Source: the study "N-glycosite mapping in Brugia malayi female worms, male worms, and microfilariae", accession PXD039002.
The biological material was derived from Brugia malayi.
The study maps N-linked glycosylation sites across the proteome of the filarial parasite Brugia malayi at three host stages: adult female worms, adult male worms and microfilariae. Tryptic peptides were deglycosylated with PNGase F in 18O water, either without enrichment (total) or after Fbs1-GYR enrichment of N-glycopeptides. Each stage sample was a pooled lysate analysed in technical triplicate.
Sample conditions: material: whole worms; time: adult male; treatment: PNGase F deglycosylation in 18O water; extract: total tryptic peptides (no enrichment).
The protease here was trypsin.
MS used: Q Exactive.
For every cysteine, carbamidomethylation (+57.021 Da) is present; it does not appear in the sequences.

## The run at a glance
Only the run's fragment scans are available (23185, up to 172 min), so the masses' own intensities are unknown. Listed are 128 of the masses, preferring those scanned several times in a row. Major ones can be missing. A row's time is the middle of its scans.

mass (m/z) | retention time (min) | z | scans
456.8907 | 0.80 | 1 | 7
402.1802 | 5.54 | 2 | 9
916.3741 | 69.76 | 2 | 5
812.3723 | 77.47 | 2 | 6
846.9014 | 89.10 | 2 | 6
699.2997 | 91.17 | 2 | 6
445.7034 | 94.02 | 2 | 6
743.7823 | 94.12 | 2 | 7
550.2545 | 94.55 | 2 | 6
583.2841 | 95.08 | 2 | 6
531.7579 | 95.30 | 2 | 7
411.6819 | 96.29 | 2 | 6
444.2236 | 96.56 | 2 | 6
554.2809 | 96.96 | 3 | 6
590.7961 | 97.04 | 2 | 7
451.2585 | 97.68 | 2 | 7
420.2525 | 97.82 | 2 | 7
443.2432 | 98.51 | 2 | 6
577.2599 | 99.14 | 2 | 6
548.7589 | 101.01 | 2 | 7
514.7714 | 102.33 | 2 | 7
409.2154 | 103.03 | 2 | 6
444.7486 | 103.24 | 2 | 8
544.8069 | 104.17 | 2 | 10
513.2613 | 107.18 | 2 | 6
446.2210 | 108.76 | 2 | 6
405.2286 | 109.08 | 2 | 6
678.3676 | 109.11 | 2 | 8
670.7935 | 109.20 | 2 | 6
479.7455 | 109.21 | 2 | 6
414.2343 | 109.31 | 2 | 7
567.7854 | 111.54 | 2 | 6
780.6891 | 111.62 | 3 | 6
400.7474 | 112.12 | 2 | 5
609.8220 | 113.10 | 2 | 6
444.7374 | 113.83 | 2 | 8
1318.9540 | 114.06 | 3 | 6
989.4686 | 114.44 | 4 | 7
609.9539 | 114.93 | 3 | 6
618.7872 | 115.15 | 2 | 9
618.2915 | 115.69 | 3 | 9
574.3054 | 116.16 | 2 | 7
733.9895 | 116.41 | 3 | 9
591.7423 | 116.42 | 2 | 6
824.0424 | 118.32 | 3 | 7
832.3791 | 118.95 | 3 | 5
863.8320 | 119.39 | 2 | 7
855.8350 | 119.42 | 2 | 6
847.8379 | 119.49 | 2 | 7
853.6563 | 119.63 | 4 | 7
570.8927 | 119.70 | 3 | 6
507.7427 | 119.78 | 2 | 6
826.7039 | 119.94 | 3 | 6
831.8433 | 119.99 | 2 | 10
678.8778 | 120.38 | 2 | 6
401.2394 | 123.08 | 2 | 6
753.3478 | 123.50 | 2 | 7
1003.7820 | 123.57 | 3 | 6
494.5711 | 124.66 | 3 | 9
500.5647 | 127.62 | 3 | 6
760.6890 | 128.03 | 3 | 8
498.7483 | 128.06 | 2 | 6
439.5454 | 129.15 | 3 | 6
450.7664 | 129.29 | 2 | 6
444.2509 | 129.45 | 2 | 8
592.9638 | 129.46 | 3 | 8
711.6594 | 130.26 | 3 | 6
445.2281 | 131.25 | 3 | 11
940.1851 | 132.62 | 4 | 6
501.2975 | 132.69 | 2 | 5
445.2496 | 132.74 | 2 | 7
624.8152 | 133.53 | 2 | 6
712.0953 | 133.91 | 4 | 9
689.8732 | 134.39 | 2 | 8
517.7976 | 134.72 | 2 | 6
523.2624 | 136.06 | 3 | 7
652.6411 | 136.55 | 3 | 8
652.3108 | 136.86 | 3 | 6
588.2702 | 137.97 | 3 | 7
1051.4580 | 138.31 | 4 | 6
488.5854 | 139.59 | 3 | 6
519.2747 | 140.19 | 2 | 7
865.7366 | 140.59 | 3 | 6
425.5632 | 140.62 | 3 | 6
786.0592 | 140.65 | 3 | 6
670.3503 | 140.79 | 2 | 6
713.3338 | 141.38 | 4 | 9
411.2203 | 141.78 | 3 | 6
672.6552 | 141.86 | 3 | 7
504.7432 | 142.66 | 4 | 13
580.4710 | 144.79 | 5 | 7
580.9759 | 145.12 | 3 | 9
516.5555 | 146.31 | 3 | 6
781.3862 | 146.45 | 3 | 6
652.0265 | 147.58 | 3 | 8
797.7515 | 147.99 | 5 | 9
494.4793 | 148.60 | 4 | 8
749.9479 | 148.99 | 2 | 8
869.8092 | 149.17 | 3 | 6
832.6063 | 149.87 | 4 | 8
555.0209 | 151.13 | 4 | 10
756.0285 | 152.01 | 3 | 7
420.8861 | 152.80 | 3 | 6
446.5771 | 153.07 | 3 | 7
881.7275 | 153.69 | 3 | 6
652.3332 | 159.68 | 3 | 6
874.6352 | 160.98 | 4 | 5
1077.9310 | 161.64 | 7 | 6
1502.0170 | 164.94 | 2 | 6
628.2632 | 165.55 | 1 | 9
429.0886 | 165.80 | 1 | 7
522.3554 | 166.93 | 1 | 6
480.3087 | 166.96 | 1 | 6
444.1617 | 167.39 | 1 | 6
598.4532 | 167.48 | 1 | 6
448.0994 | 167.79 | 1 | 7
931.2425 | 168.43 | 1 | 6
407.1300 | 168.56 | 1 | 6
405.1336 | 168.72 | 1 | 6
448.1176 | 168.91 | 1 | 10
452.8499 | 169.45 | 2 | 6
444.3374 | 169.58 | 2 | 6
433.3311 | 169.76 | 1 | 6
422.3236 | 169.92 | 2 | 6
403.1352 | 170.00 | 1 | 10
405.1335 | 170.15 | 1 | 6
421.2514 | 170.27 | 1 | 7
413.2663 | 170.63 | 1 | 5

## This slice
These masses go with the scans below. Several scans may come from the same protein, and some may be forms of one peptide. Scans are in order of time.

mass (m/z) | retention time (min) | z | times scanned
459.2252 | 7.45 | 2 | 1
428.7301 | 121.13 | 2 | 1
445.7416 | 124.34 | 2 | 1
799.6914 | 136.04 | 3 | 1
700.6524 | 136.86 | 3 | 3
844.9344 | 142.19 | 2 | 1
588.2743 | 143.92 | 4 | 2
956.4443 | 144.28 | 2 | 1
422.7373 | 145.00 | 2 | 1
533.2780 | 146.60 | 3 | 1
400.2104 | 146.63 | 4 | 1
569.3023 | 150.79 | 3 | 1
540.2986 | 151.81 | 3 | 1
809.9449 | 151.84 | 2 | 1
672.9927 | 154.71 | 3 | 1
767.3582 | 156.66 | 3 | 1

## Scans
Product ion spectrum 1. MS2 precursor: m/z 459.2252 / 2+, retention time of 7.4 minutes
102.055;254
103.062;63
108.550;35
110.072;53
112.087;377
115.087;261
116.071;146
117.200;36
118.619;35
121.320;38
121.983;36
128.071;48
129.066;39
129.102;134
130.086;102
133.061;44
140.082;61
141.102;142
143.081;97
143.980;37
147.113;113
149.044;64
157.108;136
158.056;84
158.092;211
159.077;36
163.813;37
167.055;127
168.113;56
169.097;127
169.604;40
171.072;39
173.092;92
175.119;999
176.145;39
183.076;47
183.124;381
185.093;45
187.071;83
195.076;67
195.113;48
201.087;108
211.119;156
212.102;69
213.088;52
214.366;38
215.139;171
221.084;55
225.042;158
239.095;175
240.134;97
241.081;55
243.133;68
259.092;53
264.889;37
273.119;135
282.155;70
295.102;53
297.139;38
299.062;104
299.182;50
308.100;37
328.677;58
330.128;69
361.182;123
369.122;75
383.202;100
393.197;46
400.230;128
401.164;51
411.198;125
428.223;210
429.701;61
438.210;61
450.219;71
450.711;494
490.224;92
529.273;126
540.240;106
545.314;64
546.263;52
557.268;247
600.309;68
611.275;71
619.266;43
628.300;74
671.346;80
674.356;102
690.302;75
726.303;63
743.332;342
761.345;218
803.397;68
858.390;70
Peak identities: y1 +R (175.119), y3 +AD (361.182), y4 +E (490.224), y5 +E (619.266), y6 +A (690.302), y7 +A (761.345), b3 +RAA (299.182), b4 +E (428.223), b5 +E (557.268), b6 +A (628.300), b7 +D (743.332), y1-H2O (157.108), y1-NH3 (158.092), y2-NH3 (273.119), b2-NH3 (211.119), b3-NH3 (282.155), b4-NH3 (411.198), b5-NH3 (540.240), b6-NH3 (611.275), b7-NH3 (726.303), a4 (400.230), a5 (529.273), a6 (600.309), prec-H2O^2+ (450.219), prec-NH3^2+ (450.711), AEE internal (330.128), AAEE internal (401.164), immonium E (102.055), immonium R-NH3 (112.087)
Sequence: RAAEEADR - 99%
Protein: Calponin-homology (CH) domain-containing protein (Bm7639, A0A4E9FH07)

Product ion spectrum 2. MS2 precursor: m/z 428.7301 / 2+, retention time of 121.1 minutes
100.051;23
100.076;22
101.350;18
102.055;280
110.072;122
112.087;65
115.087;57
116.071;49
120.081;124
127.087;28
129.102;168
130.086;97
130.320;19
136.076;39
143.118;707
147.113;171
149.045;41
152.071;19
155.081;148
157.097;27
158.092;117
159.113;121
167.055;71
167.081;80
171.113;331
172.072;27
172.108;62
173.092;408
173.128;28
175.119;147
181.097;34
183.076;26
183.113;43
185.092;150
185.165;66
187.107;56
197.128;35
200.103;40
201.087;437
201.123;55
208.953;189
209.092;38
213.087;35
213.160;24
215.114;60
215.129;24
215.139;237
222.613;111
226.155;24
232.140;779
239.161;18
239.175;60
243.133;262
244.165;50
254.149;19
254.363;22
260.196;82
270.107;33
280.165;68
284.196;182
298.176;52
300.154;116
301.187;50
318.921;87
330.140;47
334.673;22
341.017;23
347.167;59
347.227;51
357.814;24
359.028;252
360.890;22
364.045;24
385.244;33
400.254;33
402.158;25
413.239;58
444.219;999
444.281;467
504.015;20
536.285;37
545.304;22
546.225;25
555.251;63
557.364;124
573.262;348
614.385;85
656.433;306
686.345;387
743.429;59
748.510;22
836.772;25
Peak identities: y1 +R (175.119), y2 +G (232.140), y3 +D (347.167), y4 +P (444.219), y4^2+ (222.613), y5 +E (573.262), y6 +L (686.345), b2 +GL (171.113), b3 +L (284.196), b4 +E (413.239), y1-NH3 (158.092), y2-NH3 (215.114), y3-NH3 (330.140), y5-H2O (555.251), y6-H2O^2+ (334.673), a2 (143.118), a4 (385.244), PD-CO internal (185.092), PD internal (213.087), LE-CO internal (215.139), LE internal (243.133), PDG internal (270.107), immonium E (102.055), immonium R-NH3 (112.087)
Sequence: GLLEPDGR - 99%
Protein: Calponin-homology (CH) domain-containing protein (Bm7639, A0A4E9FH07)
Likely interfering peptide: AEVIPSIK [z=2] - y1 (147.113), b2 (201.087), y2 (260.196), b3 (300.154), y3 (347.227), y4 (444.281), y5 (557.364), y6 (656.433)

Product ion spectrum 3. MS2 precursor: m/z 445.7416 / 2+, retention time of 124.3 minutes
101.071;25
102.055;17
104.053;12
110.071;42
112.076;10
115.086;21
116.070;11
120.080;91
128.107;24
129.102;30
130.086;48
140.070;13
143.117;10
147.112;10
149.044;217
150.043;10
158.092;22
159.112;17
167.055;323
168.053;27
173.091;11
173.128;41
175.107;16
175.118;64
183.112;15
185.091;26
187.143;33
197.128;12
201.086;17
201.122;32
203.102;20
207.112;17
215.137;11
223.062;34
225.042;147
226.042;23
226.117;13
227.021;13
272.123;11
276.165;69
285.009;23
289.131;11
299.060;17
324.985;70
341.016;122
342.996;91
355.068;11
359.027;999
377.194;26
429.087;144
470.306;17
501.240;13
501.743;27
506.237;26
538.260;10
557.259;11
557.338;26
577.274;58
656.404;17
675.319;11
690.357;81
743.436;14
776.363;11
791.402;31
Peak identities: y1 +R (175.118), y3 +AM (377.194), y4 +E (506.237), y5 +A (577.274), y6 +L (690.357), y7 +T (791.402), b2 +VT (201.122), y1-NH3 (158.092), y2-NH3 (289.131), b2-H2O (183.112), a2 (173.128), immonium E (102.055), immonium M (104.053)
Sequence: VTLAEAMR - 90%
Protein: Calponin-homology (CH) domain-containing protein (Bm7639, A0A4E9FH07)
Likely interfering peptide: FSVSPVVR [z=2] - y4 (470.306), y5 (557.338), y6 (656.404), y7 (743.436)

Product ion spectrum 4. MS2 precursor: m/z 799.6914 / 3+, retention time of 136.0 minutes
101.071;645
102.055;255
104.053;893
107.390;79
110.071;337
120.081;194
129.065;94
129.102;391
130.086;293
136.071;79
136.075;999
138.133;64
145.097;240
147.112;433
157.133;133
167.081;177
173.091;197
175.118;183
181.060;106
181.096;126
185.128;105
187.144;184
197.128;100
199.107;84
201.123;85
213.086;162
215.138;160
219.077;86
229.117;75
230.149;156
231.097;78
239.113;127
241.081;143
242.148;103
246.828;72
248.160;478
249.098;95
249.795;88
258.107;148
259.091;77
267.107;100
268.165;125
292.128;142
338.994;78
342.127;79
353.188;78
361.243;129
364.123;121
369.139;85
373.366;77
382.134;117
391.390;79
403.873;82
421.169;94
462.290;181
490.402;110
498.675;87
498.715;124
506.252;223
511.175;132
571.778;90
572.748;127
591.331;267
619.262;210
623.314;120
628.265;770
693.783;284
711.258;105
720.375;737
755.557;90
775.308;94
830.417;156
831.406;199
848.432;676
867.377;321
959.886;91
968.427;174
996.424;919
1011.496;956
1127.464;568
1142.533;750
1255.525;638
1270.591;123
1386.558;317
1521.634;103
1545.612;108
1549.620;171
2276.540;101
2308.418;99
Peak identities: y1 +K (147.112), y2 +T (248.160), y3 +I (361.243), y4 +T (462.290), y5 +E (591.331), y6 +E (720.375), y7 +Q (848.432), y8 +Y (1011.496), y8^2+ (506.252), y9 +M (1142.533), y10 +Q (1270.591), b2 +AT (173.091), b6 (623.314), b8 +ED (867.377), b9 +E (996.424), b9^2+ (498.715), b10 +M (1127.464), b11 +Q (1255.525), b11^2+ (628.265), b12 +M (1386.558), b12^2+ (693.783), b13 +Y (1549.620), b13^2+ (775.308), y1-H2O (129.102), y1-NH3 (130.086), y2-H2O (230.149), y7-H2O (830.417), y7-NH3 (831.406), b3-H2O (268.165), b11-H2O^2+ (619.262), a2 (145.097), a9 (968.427), a13 (1521.634), IA-CO internal (157.133), IA internal (185.128), TI-CO internal (187.144), TI-H2O internal (197.128), ET-H2O internal (213.086), TI internal (215.138), ET internal (231.097), EH-CO internal (239.113), EE-H2O internal (241.081), EH-H2O internal (249.098), QE internal (258.107), EE internal (259.091), EH internal (267.107), YQ internal (292.128), HED-H2O internal (364.123), HED internal (382.134), YQE internal (421.169), EHED internal (511.175), immonium Q (101.071), immonium E (102.055), immonium M (104.053), immonium H (110.071), immonium Y (136.075)
Sequence: ATIAEHEDEMQMYQEETITK - 99%
Protein: Calponin-homology (CH) domain-containing protein (Bm7639, A0A4E9FH07)

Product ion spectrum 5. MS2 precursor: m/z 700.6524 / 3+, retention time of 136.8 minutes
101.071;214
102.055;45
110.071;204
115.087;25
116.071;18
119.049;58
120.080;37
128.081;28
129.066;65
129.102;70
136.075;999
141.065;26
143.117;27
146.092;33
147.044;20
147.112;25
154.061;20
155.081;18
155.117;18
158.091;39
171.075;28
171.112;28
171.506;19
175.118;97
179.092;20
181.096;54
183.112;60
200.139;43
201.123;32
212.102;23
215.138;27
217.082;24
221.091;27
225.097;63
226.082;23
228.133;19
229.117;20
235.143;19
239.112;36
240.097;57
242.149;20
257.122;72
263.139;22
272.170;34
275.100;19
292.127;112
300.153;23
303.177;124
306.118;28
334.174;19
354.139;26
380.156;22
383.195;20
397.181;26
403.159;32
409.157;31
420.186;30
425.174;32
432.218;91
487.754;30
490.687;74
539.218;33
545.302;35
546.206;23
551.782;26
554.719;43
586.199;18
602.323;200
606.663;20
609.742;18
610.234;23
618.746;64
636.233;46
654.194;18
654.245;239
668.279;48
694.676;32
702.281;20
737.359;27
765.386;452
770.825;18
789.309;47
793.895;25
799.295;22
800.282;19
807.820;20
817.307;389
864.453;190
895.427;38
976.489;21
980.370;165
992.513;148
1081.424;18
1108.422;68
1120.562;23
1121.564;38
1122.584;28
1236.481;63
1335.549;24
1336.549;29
Peak identities: y1 +R (175.118), y2 +Q (303.177), y3 +E (432.218), y4 +L (545.302), y5 +G (602.323), y6 +Y (765.386), y6^2+ (383.195), y7 +V (864.453), y8 +Q (992.513), y9 +Q (1120.562), b2 +HS (225.097), b3 +E (354.139), b4 +A (425.174), b5 +N (539.218), b6 +D (654.245), b7 +Y (817.307), b7^2+ (409.157), b8 +Y (980.370), b8^2+ (490.687), b9 +Q (1108.422), b9^2+ (554.719), b10 +Q (1236.481), b10^2+ (618.746), b11 +V (1335.549), b11^2+ (668.279), y1-NH3 (158.091), y8-H2O^2+ (487.754), y9-H2O^2+ (551.782), b6-H2O (636.233), b7-H2O (799.295), b7-NH3 (800.282), b9-NH3^2+ (546.206), b10-H2O^2+ (609.742), b10-NH3^2+ (610.234), a4 (397.181), a7 (789.309), GL-CO internal (143.117), GL internal (171.112), QV-CO internal (200.139), SE internal (217.082), YG internal (221.091), QV internal (228.133), VY-CO internal (235.143), QQ internal (257.122), VY internal (263.139), YQ internal (292.127), GLE internal (300.153), YGL internal (334.174), YQQ internal (420.186), immonium Q (101.071), immonium E (102.055), immonium H (110.071), immonium Y (136.075), b11 isotope (1336.549)
Sequence: HSEANDYYQQVYGLEQR - 99%
Protein: Calponin-homology (CH) domain-containing protein (Bm7639, A0A4E9FH07)

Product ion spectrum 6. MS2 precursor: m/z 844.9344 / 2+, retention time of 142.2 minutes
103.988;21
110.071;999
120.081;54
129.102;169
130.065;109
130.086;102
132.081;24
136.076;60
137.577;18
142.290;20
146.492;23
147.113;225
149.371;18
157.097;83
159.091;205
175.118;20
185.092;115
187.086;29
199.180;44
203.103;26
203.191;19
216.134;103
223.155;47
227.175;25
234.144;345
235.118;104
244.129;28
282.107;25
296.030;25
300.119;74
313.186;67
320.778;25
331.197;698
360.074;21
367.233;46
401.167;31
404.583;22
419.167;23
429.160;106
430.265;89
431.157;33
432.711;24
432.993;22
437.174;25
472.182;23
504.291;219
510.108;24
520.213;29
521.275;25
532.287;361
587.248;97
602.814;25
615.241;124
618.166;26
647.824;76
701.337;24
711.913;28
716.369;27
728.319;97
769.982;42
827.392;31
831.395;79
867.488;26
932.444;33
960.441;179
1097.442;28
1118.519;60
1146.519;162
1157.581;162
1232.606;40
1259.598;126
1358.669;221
Peak identities: y1 +K (147.113), y2 +S (234.144), y3 +P (331.197), y4 +V (430.265), y10 (1157.581), y11^2+ +H (647.824), b5 (532.287), b7 +PS (716.369), b8 +D (831.395), b9 +E (960.441), b10 +W (1146.519), b11 +I (1259.598), b12 +V (1358.669), y1-H2O (129.102), y1-NH3 (130.086), y2-H2O (216.134), y3-H2O (313.186), a5 (504.291), a9 (932.444), a10 (1118.519), PS-CO internal (157.097), PS internal (185.092), LI-CO internal (199.180), LI internal (227.175), HP internal (235.118), PSD-H2O internal (282.107), PSD internal (300.119), PSDE internal (429.160), DEW internal (431.157), HPSD internal (437.174), PSDEW internal (615.241), PSDEWI internal (728.319), immonium H (110.071), immonium W (159.091)
Sequence: (pyro)-QGLIHPSDEWIVPSK - 99%
Protein: Calponin-homology (CH) domain-containing protein (Bm7639, A0A4E9FH07)

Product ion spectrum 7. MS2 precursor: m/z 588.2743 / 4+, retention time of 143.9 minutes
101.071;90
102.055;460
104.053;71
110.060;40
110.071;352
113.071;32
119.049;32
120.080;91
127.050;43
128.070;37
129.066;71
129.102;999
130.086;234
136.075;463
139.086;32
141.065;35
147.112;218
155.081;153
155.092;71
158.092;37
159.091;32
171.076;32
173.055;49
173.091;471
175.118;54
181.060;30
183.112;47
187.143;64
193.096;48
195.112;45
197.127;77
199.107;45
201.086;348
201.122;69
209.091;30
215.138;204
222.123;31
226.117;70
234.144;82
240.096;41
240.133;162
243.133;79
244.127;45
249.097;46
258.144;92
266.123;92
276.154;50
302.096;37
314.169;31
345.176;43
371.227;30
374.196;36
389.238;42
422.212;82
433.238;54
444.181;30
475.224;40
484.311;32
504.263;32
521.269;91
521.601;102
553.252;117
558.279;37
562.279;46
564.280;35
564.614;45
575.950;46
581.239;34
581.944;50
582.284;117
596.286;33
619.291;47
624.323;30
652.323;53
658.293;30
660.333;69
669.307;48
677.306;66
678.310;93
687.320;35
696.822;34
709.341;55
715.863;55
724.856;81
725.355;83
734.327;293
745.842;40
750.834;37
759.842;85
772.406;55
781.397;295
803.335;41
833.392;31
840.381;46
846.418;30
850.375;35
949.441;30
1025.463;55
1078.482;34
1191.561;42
Peak identities: no ion series assigned
Sequence: unidentified
Several fragments fit a peptide of similar m/z: AELEKLESDKDDLEK [z=3] - y1 (147.112), b2 (201.086), y2 (276.154), b3 (314.169), y3 (389.238), y4 (504.263), y5 (619.291), y8 (949.441)

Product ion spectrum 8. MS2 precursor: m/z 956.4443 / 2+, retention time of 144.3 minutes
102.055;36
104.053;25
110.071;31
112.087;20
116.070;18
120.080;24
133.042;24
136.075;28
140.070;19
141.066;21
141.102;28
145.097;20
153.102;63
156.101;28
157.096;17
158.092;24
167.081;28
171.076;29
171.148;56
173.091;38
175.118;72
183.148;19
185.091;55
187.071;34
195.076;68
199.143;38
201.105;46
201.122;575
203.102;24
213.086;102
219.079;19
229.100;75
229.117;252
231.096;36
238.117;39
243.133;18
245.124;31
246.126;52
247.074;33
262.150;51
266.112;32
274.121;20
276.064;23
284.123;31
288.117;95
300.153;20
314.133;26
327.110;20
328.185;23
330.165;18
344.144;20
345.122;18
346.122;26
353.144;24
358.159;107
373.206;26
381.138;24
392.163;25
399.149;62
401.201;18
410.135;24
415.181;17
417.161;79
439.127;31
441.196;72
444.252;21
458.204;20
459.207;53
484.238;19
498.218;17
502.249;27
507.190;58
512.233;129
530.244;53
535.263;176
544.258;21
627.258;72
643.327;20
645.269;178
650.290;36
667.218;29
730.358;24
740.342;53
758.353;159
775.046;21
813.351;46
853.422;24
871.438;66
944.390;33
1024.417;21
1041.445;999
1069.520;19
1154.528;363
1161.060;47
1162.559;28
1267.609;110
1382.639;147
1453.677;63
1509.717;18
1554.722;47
Peak identities: y1 +R (175.118), y2 +S (262.150), y4 +CI (535.263), y5 +D (650.290), y6 +Y (813.351), y7 +M (944.390), y8 +P (1041.445), y9 +L (1154.528), y10 +I (1267.609), y11 +D (1382.639), y12 +A (1453.677), y13 +T (1554.722), b2 +DI (229.117), b3 +E (358.159), b4 +T (459.207), b5 +A (530.244), b6 +D (645.269), b7 +I (758.353), b8 +L (871.438), y1-NH3 (158.092), y2-NH3 (245.124), y8-NH3 (1024.417), b4-H2O (441.196), b5-H2O (512.233), b6-H2O (627.258), b7-H2O (740.342), b8-H2O (853.422), a2 (201.122), a3 (330.165), a5 (502.249), a7 (730.358), TA-CO internal (145.097), TA internal (173.091), AD internal (187.071), PM-CO internal (201.105), ET-CO internal (203.102), ET-H2O internal (213.086), PM internal (229.100), ET internal (231.096), IE internal (243.133), CI-CO internal (246.126), CI internal (274.121), DC internal (276.064), TAD internal (288.117), ADI internal (300.153), PMY internal (392.163), TADI internal (401.201), MYD internal (410.135), ETAD internal (417.161), YDC internal (439.127), PMYD internal (507.190), PMYDC internal (667.218), immonium E (102.055), immonium M (104.053), immonium R-NH3 (112.087), immonium C(cam) (133.042), immonium Y (136.075)
Sequence: DIETADILPMYDCISR - 99%
Protein: Calponin-homology (CH) domain-containing protein (Bm7639, A0A4E9FH07)

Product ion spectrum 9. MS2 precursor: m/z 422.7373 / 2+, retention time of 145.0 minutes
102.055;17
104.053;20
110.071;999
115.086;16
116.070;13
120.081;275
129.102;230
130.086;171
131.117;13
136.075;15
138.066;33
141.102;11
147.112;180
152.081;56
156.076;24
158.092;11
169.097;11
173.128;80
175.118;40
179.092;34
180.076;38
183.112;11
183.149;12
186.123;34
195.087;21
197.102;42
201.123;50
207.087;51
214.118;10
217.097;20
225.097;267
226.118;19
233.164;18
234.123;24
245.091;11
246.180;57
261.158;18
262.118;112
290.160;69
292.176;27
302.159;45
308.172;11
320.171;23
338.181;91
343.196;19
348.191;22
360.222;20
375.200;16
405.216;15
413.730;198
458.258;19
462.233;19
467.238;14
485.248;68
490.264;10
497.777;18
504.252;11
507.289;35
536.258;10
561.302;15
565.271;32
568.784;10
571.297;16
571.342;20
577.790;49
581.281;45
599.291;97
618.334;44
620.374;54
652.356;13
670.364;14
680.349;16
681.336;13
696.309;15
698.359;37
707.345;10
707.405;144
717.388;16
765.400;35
Peak identities: y1 +K (147.112), y2 +V (246.180), y3 +N (360.222), y4 +F (507.289), y5 +I (620.374), y6 +S (707.405), b2 +HS (225.097), b3 +I (338.181), b4 +F (485.248), b5 +N (599.291), b6 +V (698.359), y1-H2O (129.102), y1-NH3 (130.086), y3-NH3 (343.196), y4-NH3 (490.264), b2-H2O (207.087), b3-H2O (320.171), b4-H2O (467.238), b4-H2O^2+ (234.123), b5-H2O (581.281), b6-H2O (680.349), b6-NH3 (681.336), a2 (197.102), a5 (571.297), a6 (670.364), prec-H2O^2+ (413.730), SI-CO internal (173.128), SI-H2O internal (183.112), NV-CO internal (186.123), SI internal (201.123), NV internal (214.118), IF-CO internal (233.164), IF internal (261.158), FN internal (262.118), SIF internal (348.191), IFN internal (375.200), SIFN internal (462.233), immonium H (110.071), immonium F (120.081)
Sequence: HSIFNVK - 99%
Protein: Calponin-homology (CH) domain-containing protein (Bm7639, A0A4E9FH07)

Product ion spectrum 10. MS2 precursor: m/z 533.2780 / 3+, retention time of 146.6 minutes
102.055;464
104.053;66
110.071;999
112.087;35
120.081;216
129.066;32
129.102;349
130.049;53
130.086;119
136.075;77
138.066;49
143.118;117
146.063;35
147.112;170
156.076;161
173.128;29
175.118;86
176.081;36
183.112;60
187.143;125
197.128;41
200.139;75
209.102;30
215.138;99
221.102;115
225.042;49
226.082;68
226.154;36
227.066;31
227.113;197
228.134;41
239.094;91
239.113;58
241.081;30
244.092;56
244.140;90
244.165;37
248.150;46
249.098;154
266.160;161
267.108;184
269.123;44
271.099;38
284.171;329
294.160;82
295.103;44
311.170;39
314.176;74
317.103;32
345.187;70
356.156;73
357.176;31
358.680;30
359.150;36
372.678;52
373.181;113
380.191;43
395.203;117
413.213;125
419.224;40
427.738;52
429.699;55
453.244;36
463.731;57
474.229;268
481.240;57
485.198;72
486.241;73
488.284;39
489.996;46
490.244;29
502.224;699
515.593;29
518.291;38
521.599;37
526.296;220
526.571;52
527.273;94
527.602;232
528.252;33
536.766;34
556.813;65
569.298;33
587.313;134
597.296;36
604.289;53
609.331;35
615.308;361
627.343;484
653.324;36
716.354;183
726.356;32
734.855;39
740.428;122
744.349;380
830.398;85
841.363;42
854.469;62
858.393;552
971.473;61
Peak identities: y1 +K (147.112), y2 +H (284.171), y3 +E (413.213), y4 +I (526.296), y5 +T (627.343), y5^2+ (314.176), y6 +L (740.428), y7 +N (854.469), y7^2+ (427.738), b2 +SR (244.140), b3 +E (373.181), b4 +E (502.224), b5 +L (615.308), b6 +E (744.349), b6^2+ (372.678), b7 +N (858.393), b7^2+ (429.699), b8 +L (971.473), b8^2+ (486.241), b9^2+ +T (536.766), b12^2+ +IEH (726.356), y1-H2O (129.102), y1-NH3 (130.086), y2-H2O (266.160), y3-H2O (395.203), y5-H2O (609.331), y7-NH3^2+ (419.224), b2-NH3 (227.113), b3-NH3 (356.156), b4-NH3 (485.198), b5-H2O (597.296), b7-NH3 (841.363), b9-NH3^2+ (528.252), a3 (345.187), a4 (474.229), a5 (587.313), a6 (716.354), a7 (830.398), prec-H2O^3+ (527.273), prec-NH3^3+ (527.602), LT-CO internal (187.143), LT-H2O internal (197.128), NL-CO internal (200.139), LT internal (215.138), EN-H2O internal (226.082), NL internal (228.134), EH-CO internal (239.113), EN internal (244.092), EH-H2O internal (249.098), EH internal (267.108), LEN internal (357.176), IEH internal (380.191), TIEH internal (481.240), immonium E (102.055), immonium H (110.071), immonium R-NH3 (112.087)
Sequence: SREELENLTIEHK - 99%
Protein: Calponin-homology (CH) domain-containing protein (Bm7639, A0A4E9FH07)

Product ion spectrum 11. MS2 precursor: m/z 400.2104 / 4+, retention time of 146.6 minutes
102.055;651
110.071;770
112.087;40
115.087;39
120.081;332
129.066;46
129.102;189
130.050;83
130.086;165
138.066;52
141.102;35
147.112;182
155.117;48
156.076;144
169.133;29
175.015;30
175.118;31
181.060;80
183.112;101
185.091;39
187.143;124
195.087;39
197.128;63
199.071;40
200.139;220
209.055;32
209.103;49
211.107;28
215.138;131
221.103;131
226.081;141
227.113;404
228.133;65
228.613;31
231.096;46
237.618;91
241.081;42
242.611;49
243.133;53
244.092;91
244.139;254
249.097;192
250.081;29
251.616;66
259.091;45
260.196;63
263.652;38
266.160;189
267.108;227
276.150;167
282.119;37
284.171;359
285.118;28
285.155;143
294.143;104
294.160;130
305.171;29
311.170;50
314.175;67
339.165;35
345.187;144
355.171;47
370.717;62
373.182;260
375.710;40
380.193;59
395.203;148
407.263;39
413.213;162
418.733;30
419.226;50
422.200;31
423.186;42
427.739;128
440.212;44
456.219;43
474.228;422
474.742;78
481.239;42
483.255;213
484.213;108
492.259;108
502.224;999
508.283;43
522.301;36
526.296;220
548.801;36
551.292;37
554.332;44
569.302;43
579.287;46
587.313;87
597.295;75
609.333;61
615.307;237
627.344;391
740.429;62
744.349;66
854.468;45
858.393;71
The same neutral mass as scan 10, in a different charge state and at about the same time. Shared peaks include that scan's y2, y3, y4, y5, y5^2+, y6, y7 and y7^2+.
Peak identities: y1 +K (147.112), y2 +H (284.171), y3 +E (413.213), y4 +I (526.296), y4^2+ (263.652), y5 +T (627.344), y5^2+ (314.175), y6 +L (740.429), y6^2+ (370.717), y7 +N (854.468), y7^2+ (427.739), y8^2+ +E (492.259), y9^2+ +L (548.801), b2 +SR (244.139), b3 +E (373.182), b4 +E (502.224), b4^2+ (251.616), b5 +L (615.307), b6 +E (744.349), b7 +N (858.393), y1-H2O (129.102), y1-NH3 (130.086), y2-H2O (266.160), y3-H2O (395.203), y4-H2O (508.283), y5-H2O (609.333), y5-H2O^2+ (305.171), y7-H2O^2+ (418.733), y7-NH3^2+ (419.226), y8-H2O^2+ (483.255), b2-NH3 (227.113), b3-H2O (355.171), b4-H2O (484.213), b4-H2O^2+ (242.611), b5-H2O (597.295), a3 (345.187), a4 (474.228), a5 (587.313), LT-CO internal (187.143), LT-H2O internal (197.128), NL-CO internal (200.139), LT internal (215.138), EN-H2O internal (226.081), NL internal (228.133), EE-CO internal (231.096), EE-H2O internal (241.081), EL internal (243.133), EN internal (244.092), EH-H2O internal (249.097), EE internal (259.091), EH internal (267.108), IEH internal (380.193), TIEH internal (481.239), immonium E (102.055), immonium H (110.071), immonium R-NH3 (112.087)
Sequence: SREELENLTIEHK - 99%
Protein: Calponin-homology (CH) domain-containing protein (Bm7639, A0A4E9FH07)

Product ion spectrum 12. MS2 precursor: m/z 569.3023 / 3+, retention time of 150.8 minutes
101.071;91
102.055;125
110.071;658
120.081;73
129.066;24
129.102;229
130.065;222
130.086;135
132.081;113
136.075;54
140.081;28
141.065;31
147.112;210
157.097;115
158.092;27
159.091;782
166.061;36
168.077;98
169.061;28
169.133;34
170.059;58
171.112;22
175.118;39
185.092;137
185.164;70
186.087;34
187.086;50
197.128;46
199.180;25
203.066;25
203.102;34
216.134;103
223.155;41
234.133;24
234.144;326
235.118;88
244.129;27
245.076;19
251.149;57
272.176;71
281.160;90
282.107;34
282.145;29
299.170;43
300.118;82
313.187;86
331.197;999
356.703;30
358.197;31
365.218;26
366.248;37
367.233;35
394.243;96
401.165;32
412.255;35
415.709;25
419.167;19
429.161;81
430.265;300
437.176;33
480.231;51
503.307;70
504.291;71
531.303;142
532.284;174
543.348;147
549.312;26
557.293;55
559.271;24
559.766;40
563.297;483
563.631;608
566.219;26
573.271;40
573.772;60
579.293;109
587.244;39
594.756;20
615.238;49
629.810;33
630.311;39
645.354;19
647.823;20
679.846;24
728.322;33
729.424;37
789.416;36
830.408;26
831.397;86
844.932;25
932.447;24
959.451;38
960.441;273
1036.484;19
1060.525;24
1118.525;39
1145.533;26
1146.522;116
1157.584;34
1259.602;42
Compared with scan 6, this peptide measures about 17.03 Da heavier. The peaks in common include that scan's y1, y2, y3, y4, y10 and y11^2+. Shifted by that mass: that scan's b5 to 549.312.
Peak identities: y1 +K (147.112), y2 +S (234.144), y3 +P (331.197), y4 +V (430.265), y5 +I (543.348), y5^2+ (272.176), y6 +W (729.424), y6^2+ (365.218), y9 +SDE (1060.525), y10 +P (1157.584), y10^2+ (579.293), y11^2+ +H (647.823), y14^2+ +GLI (789.416), b2 +QG (186.087), b3 +L (299.170), b4 +I (412.255), b5 +H (549.312), y1-H2O (129.102), y1-NH3 (130.086), y2-H2O (216.134), y3-H2O (313.187), y3-H2O^2+ (157.097), y6-NH3^2+ (356.703), b2-H2O (168.077), b2-NH3 (169.061), b3-H2O (281.160), b3-NH3 (282.145), b4-H2O (394.243), b5-H2O (531.303), b5-NH3 (532.284), b7-H2O^2+ (358.197), b8-H2O (830.408), b8-NH3 (831.397), b8-H2O^2+ (415.709), b9-H2O (959.451), b9-NH3 (960.441), b9-H2O^2+ (480.231), b10-H2O (1145.533), b10-NH3 (1146.522), b10-H2O^2+ (573.271), b11-NH3 (1259.602), b11-H2O^2+ (629.810), a1 (101.071), a2 (158.092), prec-H2O^3+ (563.297), VP-CO internal (169.133), GL internal (171.112), PS internal (185.092), VP internal (197.128), SD internal (203.066), IH-CO internal (223.155), HP internal (235.118), DE internal (245.076), IH internal (251.149), PSD-H2O internal (282.107), PSD internal (300.118), PSDE internal (429.161), HPSD internal (437.176), PSDEW internal (615.238), PSDEWI internal (728.322), immonium E (102.055), immonium H (110.071), immonium W (159.091), prec-H2O^3+ isotope (563.631), b11-H2O^2+ isotope (630.311)
Sequence: QGLIHPSDEWIVPSK - 99%
Protein: Calponin-homology (CH) domain-containing protein (Bm7639, A0A4E9FH07)

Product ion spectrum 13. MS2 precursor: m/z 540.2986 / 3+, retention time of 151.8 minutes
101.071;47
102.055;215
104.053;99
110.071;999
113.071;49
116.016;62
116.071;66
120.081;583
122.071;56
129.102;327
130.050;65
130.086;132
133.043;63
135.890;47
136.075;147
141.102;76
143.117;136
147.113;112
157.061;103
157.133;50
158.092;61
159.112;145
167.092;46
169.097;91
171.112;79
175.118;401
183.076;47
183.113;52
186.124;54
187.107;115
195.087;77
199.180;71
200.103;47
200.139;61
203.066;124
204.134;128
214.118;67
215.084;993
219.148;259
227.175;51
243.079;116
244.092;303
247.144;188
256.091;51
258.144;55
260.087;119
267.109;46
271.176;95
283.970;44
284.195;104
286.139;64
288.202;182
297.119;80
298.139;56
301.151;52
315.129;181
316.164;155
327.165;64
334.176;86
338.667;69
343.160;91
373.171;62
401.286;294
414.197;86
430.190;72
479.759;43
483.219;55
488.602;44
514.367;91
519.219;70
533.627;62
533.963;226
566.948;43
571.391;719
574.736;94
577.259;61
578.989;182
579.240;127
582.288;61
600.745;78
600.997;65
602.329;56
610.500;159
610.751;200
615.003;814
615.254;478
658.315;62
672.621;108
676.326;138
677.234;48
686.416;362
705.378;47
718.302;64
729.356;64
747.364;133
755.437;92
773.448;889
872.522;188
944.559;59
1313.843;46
Peak identities: y1 +R (175.118), y2 +I (288.202), y3 +L (401.286), y4 +L (514.367), y5 +G (571.391), y6 +D (686.416), y7 +S (773.448), y8 +V (872.522), b2 +VF (247.144), b3 +S (334.176), b6 +VNE (676.326), b7 +A (747.364), y1-NH3 (158.092), y2-NH3 (271.176), y7-H2O (755.437), b3-H2O (316.164), b6-H2O (658.315), b7-H2O (729.356), a2 (219.148), AVS internal (258.144), SDG internal (260.087), GLL internal (284.195), DGL internal (286.139), NEA-H2O internal (297.119), SVN internal (301.151), NEA internal (315.129), VNE internal (343.160), AVSD internal (373.171), VNEA internal (414.197), SVNE internal (430.190), immonium E (102.055), immonium F (120.081)
Sequence: VFSVNEAVSDGLLIR - 99%
Protein: Calponin-homology (CH) domain-containing protein (Bm7639, A0A4E9FH07)

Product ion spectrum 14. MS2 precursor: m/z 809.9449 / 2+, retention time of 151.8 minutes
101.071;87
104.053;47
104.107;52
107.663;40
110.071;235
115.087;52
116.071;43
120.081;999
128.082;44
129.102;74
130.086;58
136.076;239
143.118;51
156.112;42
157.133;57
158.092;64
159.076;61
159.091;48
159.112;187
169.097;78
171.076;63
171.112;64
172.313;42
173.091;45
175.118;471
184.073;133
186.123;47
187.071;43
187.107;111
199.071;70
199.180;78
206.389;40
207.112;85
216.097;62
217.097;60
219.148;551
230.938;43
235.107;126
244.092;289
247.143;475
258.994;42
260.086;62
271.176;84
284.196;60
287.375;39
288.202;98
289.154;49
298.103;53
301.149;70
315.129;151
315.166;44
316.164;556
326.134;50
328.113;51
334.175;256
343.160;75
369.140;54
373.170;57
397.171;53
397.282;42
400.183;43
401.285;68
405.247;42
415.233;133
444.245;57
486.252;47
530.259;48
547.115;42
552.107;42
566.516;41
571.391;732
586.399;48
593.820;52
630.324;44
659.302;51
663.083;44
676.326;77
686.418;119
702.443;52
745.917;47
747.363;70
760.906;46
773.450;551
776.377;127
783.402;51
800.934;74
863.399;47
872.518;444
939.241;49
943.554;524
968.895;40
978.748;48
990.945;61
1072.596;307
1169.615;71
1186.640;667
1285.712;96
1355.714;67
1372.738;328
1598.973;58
The same neutral mass as scan 13, in a different charge state and at about the same time. Recurring here: scan 13's b7, y1, y2, y3, y5, y6, y7 and y8.
Peak identities: y1 +R (175.118), y2 +I (288.202), y3 +L (401.285), y5 +GL (571.391), y6 +D (686.418), y7 +S (773.450), y8 +V (872.518), y9 +A (943.554), y10 +E (1072.596), y11 +N (1186.640), y11^2+ (593.820), y12 +V (1285.712), y13 +S (1372.738), b2 +VF (247.143), b3 +S (334.175), b6 +VNE (676.326), b7 +A (747.363), y1-NH3 (158.092), y2-NH3 (271.176), y11-NH3 (1169.615), y13-NH3 (1355.714), b3-H2O (316.164), b4-H2O (415.233), b5-NH3 (530.259), b6-NH3 (659.302), a2 (219.148), prec-H2O^2+ (800.934), AV-CO internal (143.118), SV-CO internal (159.112), SV-H2O internal (169.097), AV internal (171.112), SV internal (187.107), FS-CO internal (207.112), NE-CO internal (216.097), FS-H2O internal (217.097), FS internal (235.107), NE internal (244.092), SDG internal (260.086), GLL internal (284.196), SVN internal (301.149), NEA internal (315.129), VNE internal (343.160), AVSD internal (373.170), GLLI internal (397.282), immonium F (120.081)
Sequence: VFSVNEAVSDGLLIR - 99%
Protein: Calponin-homology (CH) domain-containing protein (Bm7639, A0A4E9FH07)

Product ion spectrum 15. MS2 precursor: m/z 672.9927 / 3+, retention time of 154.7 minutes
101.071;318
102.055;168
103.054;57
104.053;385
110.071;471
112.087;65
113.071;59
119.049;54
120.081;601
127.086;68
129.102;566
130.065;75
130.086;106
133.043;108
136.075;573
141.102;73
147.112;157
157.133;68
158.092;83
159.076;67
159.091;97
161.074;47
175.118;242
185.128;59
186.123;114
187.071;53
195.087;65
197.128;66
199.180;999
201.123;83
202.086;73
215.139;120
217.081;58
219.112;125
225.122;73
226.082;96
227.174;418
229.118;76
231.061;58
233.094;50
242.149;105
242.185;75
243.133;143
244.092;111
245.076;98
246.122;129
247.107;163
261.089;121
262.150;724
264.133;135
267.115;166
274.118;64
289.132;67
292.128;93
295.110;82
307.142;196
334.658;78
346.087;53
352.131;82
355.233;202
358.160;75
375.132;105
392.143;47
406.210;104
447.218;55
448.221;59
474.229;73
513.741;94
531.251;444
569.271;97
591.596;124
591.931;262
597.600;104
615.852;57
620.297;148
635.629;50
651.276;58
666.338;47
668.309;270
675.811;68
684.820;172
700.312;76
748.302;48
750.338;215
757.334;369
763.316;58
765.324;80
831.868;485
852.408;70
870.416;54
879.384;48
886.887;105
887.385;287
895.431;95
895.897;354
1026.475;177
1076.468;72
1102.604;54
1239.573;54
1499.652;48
Peak identities: y1 +R (175.118), y2 +S (262.150), y4 +PD (474.229), y5 +G (531.251), y6 +H (668.309), y6^2+ (334.658), y8 +NI (895.431), y8^2+ (448.221), y9 +M (1026.475), y9^2+ (513.741), y11^2+ +NV (620.297), y12^2+ +E (684.820), y13^2+ +M (750.338), y14^2+ +Y (831.868), y15^2+ +Q (895.897), y15^3+ (597.600), b2 +LI (227.174), b3 +Q (355.233), y1-NH3 (158.092), y6-NH3 (651.276), y12-H2O^2+ (675.811), y15-H2O^2+ (886.887), y15-NH3^2+ (887.385), a2 (199.180), HG internal (195.087), EN-H2O internal (226.082), ME-CO internal (233.094), IQ internal (242.149), EN internal (244.092), ME internal (261.089), QY-CO internal (264.133), YM-CO internal (267.115), QY internal (292.128), YM internal (295.110), MEN internal (375.132), immonium Q (101.071), immonium E (102.055), immonium M (104.053), immonium H (110.071), immonium R-NH3 (112.087), immonium Y (136.075)
Sequence: LIQYMENVMNIHGPDSR - 99%
Protein: Calponin-homology (CH) domain-containing protein (Bm7639, A0A4E9FH07)
Likely interfering peptide: LIIDEFDDDAIGMYVCK [z=3] - y1 (147.112), y2 (307.142), y3 (406.210), y4 (569.271), y5 (700.312), y6 (757.334), y7 (870.416), b9 (1076.468)

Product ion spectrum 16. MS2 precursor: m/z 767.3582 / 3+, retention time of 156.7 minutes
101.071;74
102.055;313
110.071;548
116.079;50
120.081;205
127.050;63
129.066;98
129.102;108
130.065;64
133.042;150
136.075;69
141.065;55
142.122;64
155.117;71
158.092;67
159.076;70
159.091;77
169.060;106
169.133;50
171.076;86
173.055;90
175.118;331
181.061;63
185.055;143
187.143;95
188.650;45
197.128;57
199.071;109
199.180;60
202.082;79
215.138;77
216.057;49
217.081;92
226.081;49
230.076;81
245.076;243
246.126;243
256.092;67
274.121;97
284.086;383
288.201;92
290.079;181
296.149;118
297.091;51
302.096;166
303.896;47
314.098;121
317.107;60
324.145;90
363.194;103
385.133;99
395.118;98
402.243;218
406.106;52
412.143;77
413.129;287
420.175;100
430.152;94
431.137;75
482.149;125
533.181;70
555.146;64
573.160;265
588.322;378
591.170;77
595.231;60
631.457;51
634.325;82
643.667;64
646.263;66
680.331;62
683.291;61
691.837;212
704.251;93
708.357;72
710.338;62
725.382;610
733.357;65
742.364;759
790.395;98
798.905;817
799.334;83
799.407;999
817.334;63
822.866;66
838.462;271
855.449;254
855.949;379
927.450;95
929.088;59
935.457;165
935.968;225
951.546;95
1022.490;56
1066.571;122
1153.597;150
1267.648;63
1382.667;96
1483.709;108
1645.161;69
Peak identities: y1 +R (175.118), y2 +I (288.201), y3 +N (402.243), y4 +W (588.322), y5 +H (725.382), y5^2+ (363.194), y6 +I (838.462), y7 +L (951.546), y8 +D (1066.571), y9 +S (1153.597), y10 +N (1267.648), y10^2+ (634.325), y11 +D (1382.667), y11^2+ (691.837), y12 +T (1483.709), y12^2+ (742.364), y13^2+ +L (798.905), y14^2+ +I (855.449), y15^2+ +C (935.457), b3 +EGD (302.096), b4 +E (431.137), b5 +C (591.170), b6 +I (704.251), b7 +L (817.334), y1-NH3 (158.092), y5-NH3 (708.357), y12-H2O^2+ (733.357), y13-NH3^2+ (790.395), b2-H2O (169.060), b3-H2O (284.086), b4-H2O (413.129), b5-H2O (573.160), b7-H2O (799.334), a1 (102.055), a2 (159.076), GD internal (173.055), LT-CO internal (187.143), LT-H2O internal (197.128), TD-H2O internal (199.071), NS internal (202.082), LT internal (215.138), TD internal (217.081), DN internal (230.076), DE internal (245.076), CI-CO internal (246.126), CI internal (274.121), EC internal (290.079), HW-CO internal (296.149), DNS internal (317.107), HW internal (324.145), immonium H (110.071), immonium C(cam) (133.042), immonium W (159.091), y13^2+ isotope (799.407), y14^2+ isotope (855.949)
Sequence: EGDECILTDNSDLIHWNIR - 99%
Protein: Calponin-homology (CH) domain-containing protein (Bm7639, A0A4E9FH07)

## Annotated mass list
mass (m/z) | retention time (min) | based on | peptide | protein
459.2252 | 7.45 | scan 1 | RAAEEADR | Calponin-homology (CH) domain-containing protein (A0A4E9FH07)
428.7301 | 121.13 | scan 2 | GLLEPDGR | Calponin-homology (CH) domain-containing protein (A0A4E9FH07)
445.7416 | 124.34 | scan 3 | VTLAEAMR | Calponin-homology (CH) domain-containing protein (A0A4E9FH07)
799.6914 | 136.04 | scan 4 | ATIAEHEDEMQMYQEETITK | Calponin-homology (CH) domain-containing protein (A0A4E9FH07)
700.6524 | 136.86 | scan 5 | HSEANDYYQQVYGLEQR | Calponin-homology (CH) domain-containing protein (A0A4E9FH07)
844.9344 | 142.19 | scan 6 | (pyro)-QGLIHPSDEWIVPSK | Calponin-homology (CH) domain-containing protein (A0A4E9FH07)
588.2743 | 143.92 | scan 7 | unlabelled | -
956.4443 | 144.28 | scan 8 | DIETADILPMYDCISR | Calponin-homology (CH) domain-containing protein (A0A4E9FH07)
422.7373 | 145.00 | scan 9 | HSIFNVK | Calponin-homology (CH) domain-containing protein (A0A4E9FH07)
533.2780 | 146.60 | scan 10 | SREELENLTIEHK | Calponin-homology (CH) domain-containing protein (A0A4E9FH07)
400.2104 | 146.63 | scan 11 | SREELENLTIEHK | Calponin-homology (CH) domain-containing protein (A0A4E9FH07)
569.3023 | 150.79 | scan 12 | QGLIHPSDEWIVPSK | Calponin-homology (CH) domain-containing protein (A0A4E9FH07)
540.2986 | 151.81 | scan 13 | VFSVNEAVSDGLLIR | Calponin-homology (CH) domain-containing protein (A0A4E9FH07)
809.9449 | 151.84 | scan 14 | VFSVNEAVSDGLLIR | Calponin-homology (CH) domain-containing protein (A0A4E9FH07)
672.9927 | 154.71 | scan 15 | LIQYMENVMNIHGPDSR | Calponin-homology (CH) domain-containing protein (A0A4E9FH07)
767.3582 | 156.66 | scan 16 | EGDECILTDNSDLIHWNIR | Calponin-homology (CH) domain-containing protein (A0A4E9FH07)

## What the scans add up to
- Scans 1, 2, 3, 4, 5, 6, 8, 9, 10, 11, 12, 13, 14, 15 and 16: 12 peptides of Calponin-homology (CH) domain-containing protein (Bm7639, A0A4E9FH07). These scans cover residues 656-672, 1011-1029, 1192-1204, 1455-1471, 1568-1575, 1722-1741, 1842-1857, 2090-2097, 2106-2120, 2124-2130, 2286-2293 and 2319-2333 of its 3649 residues.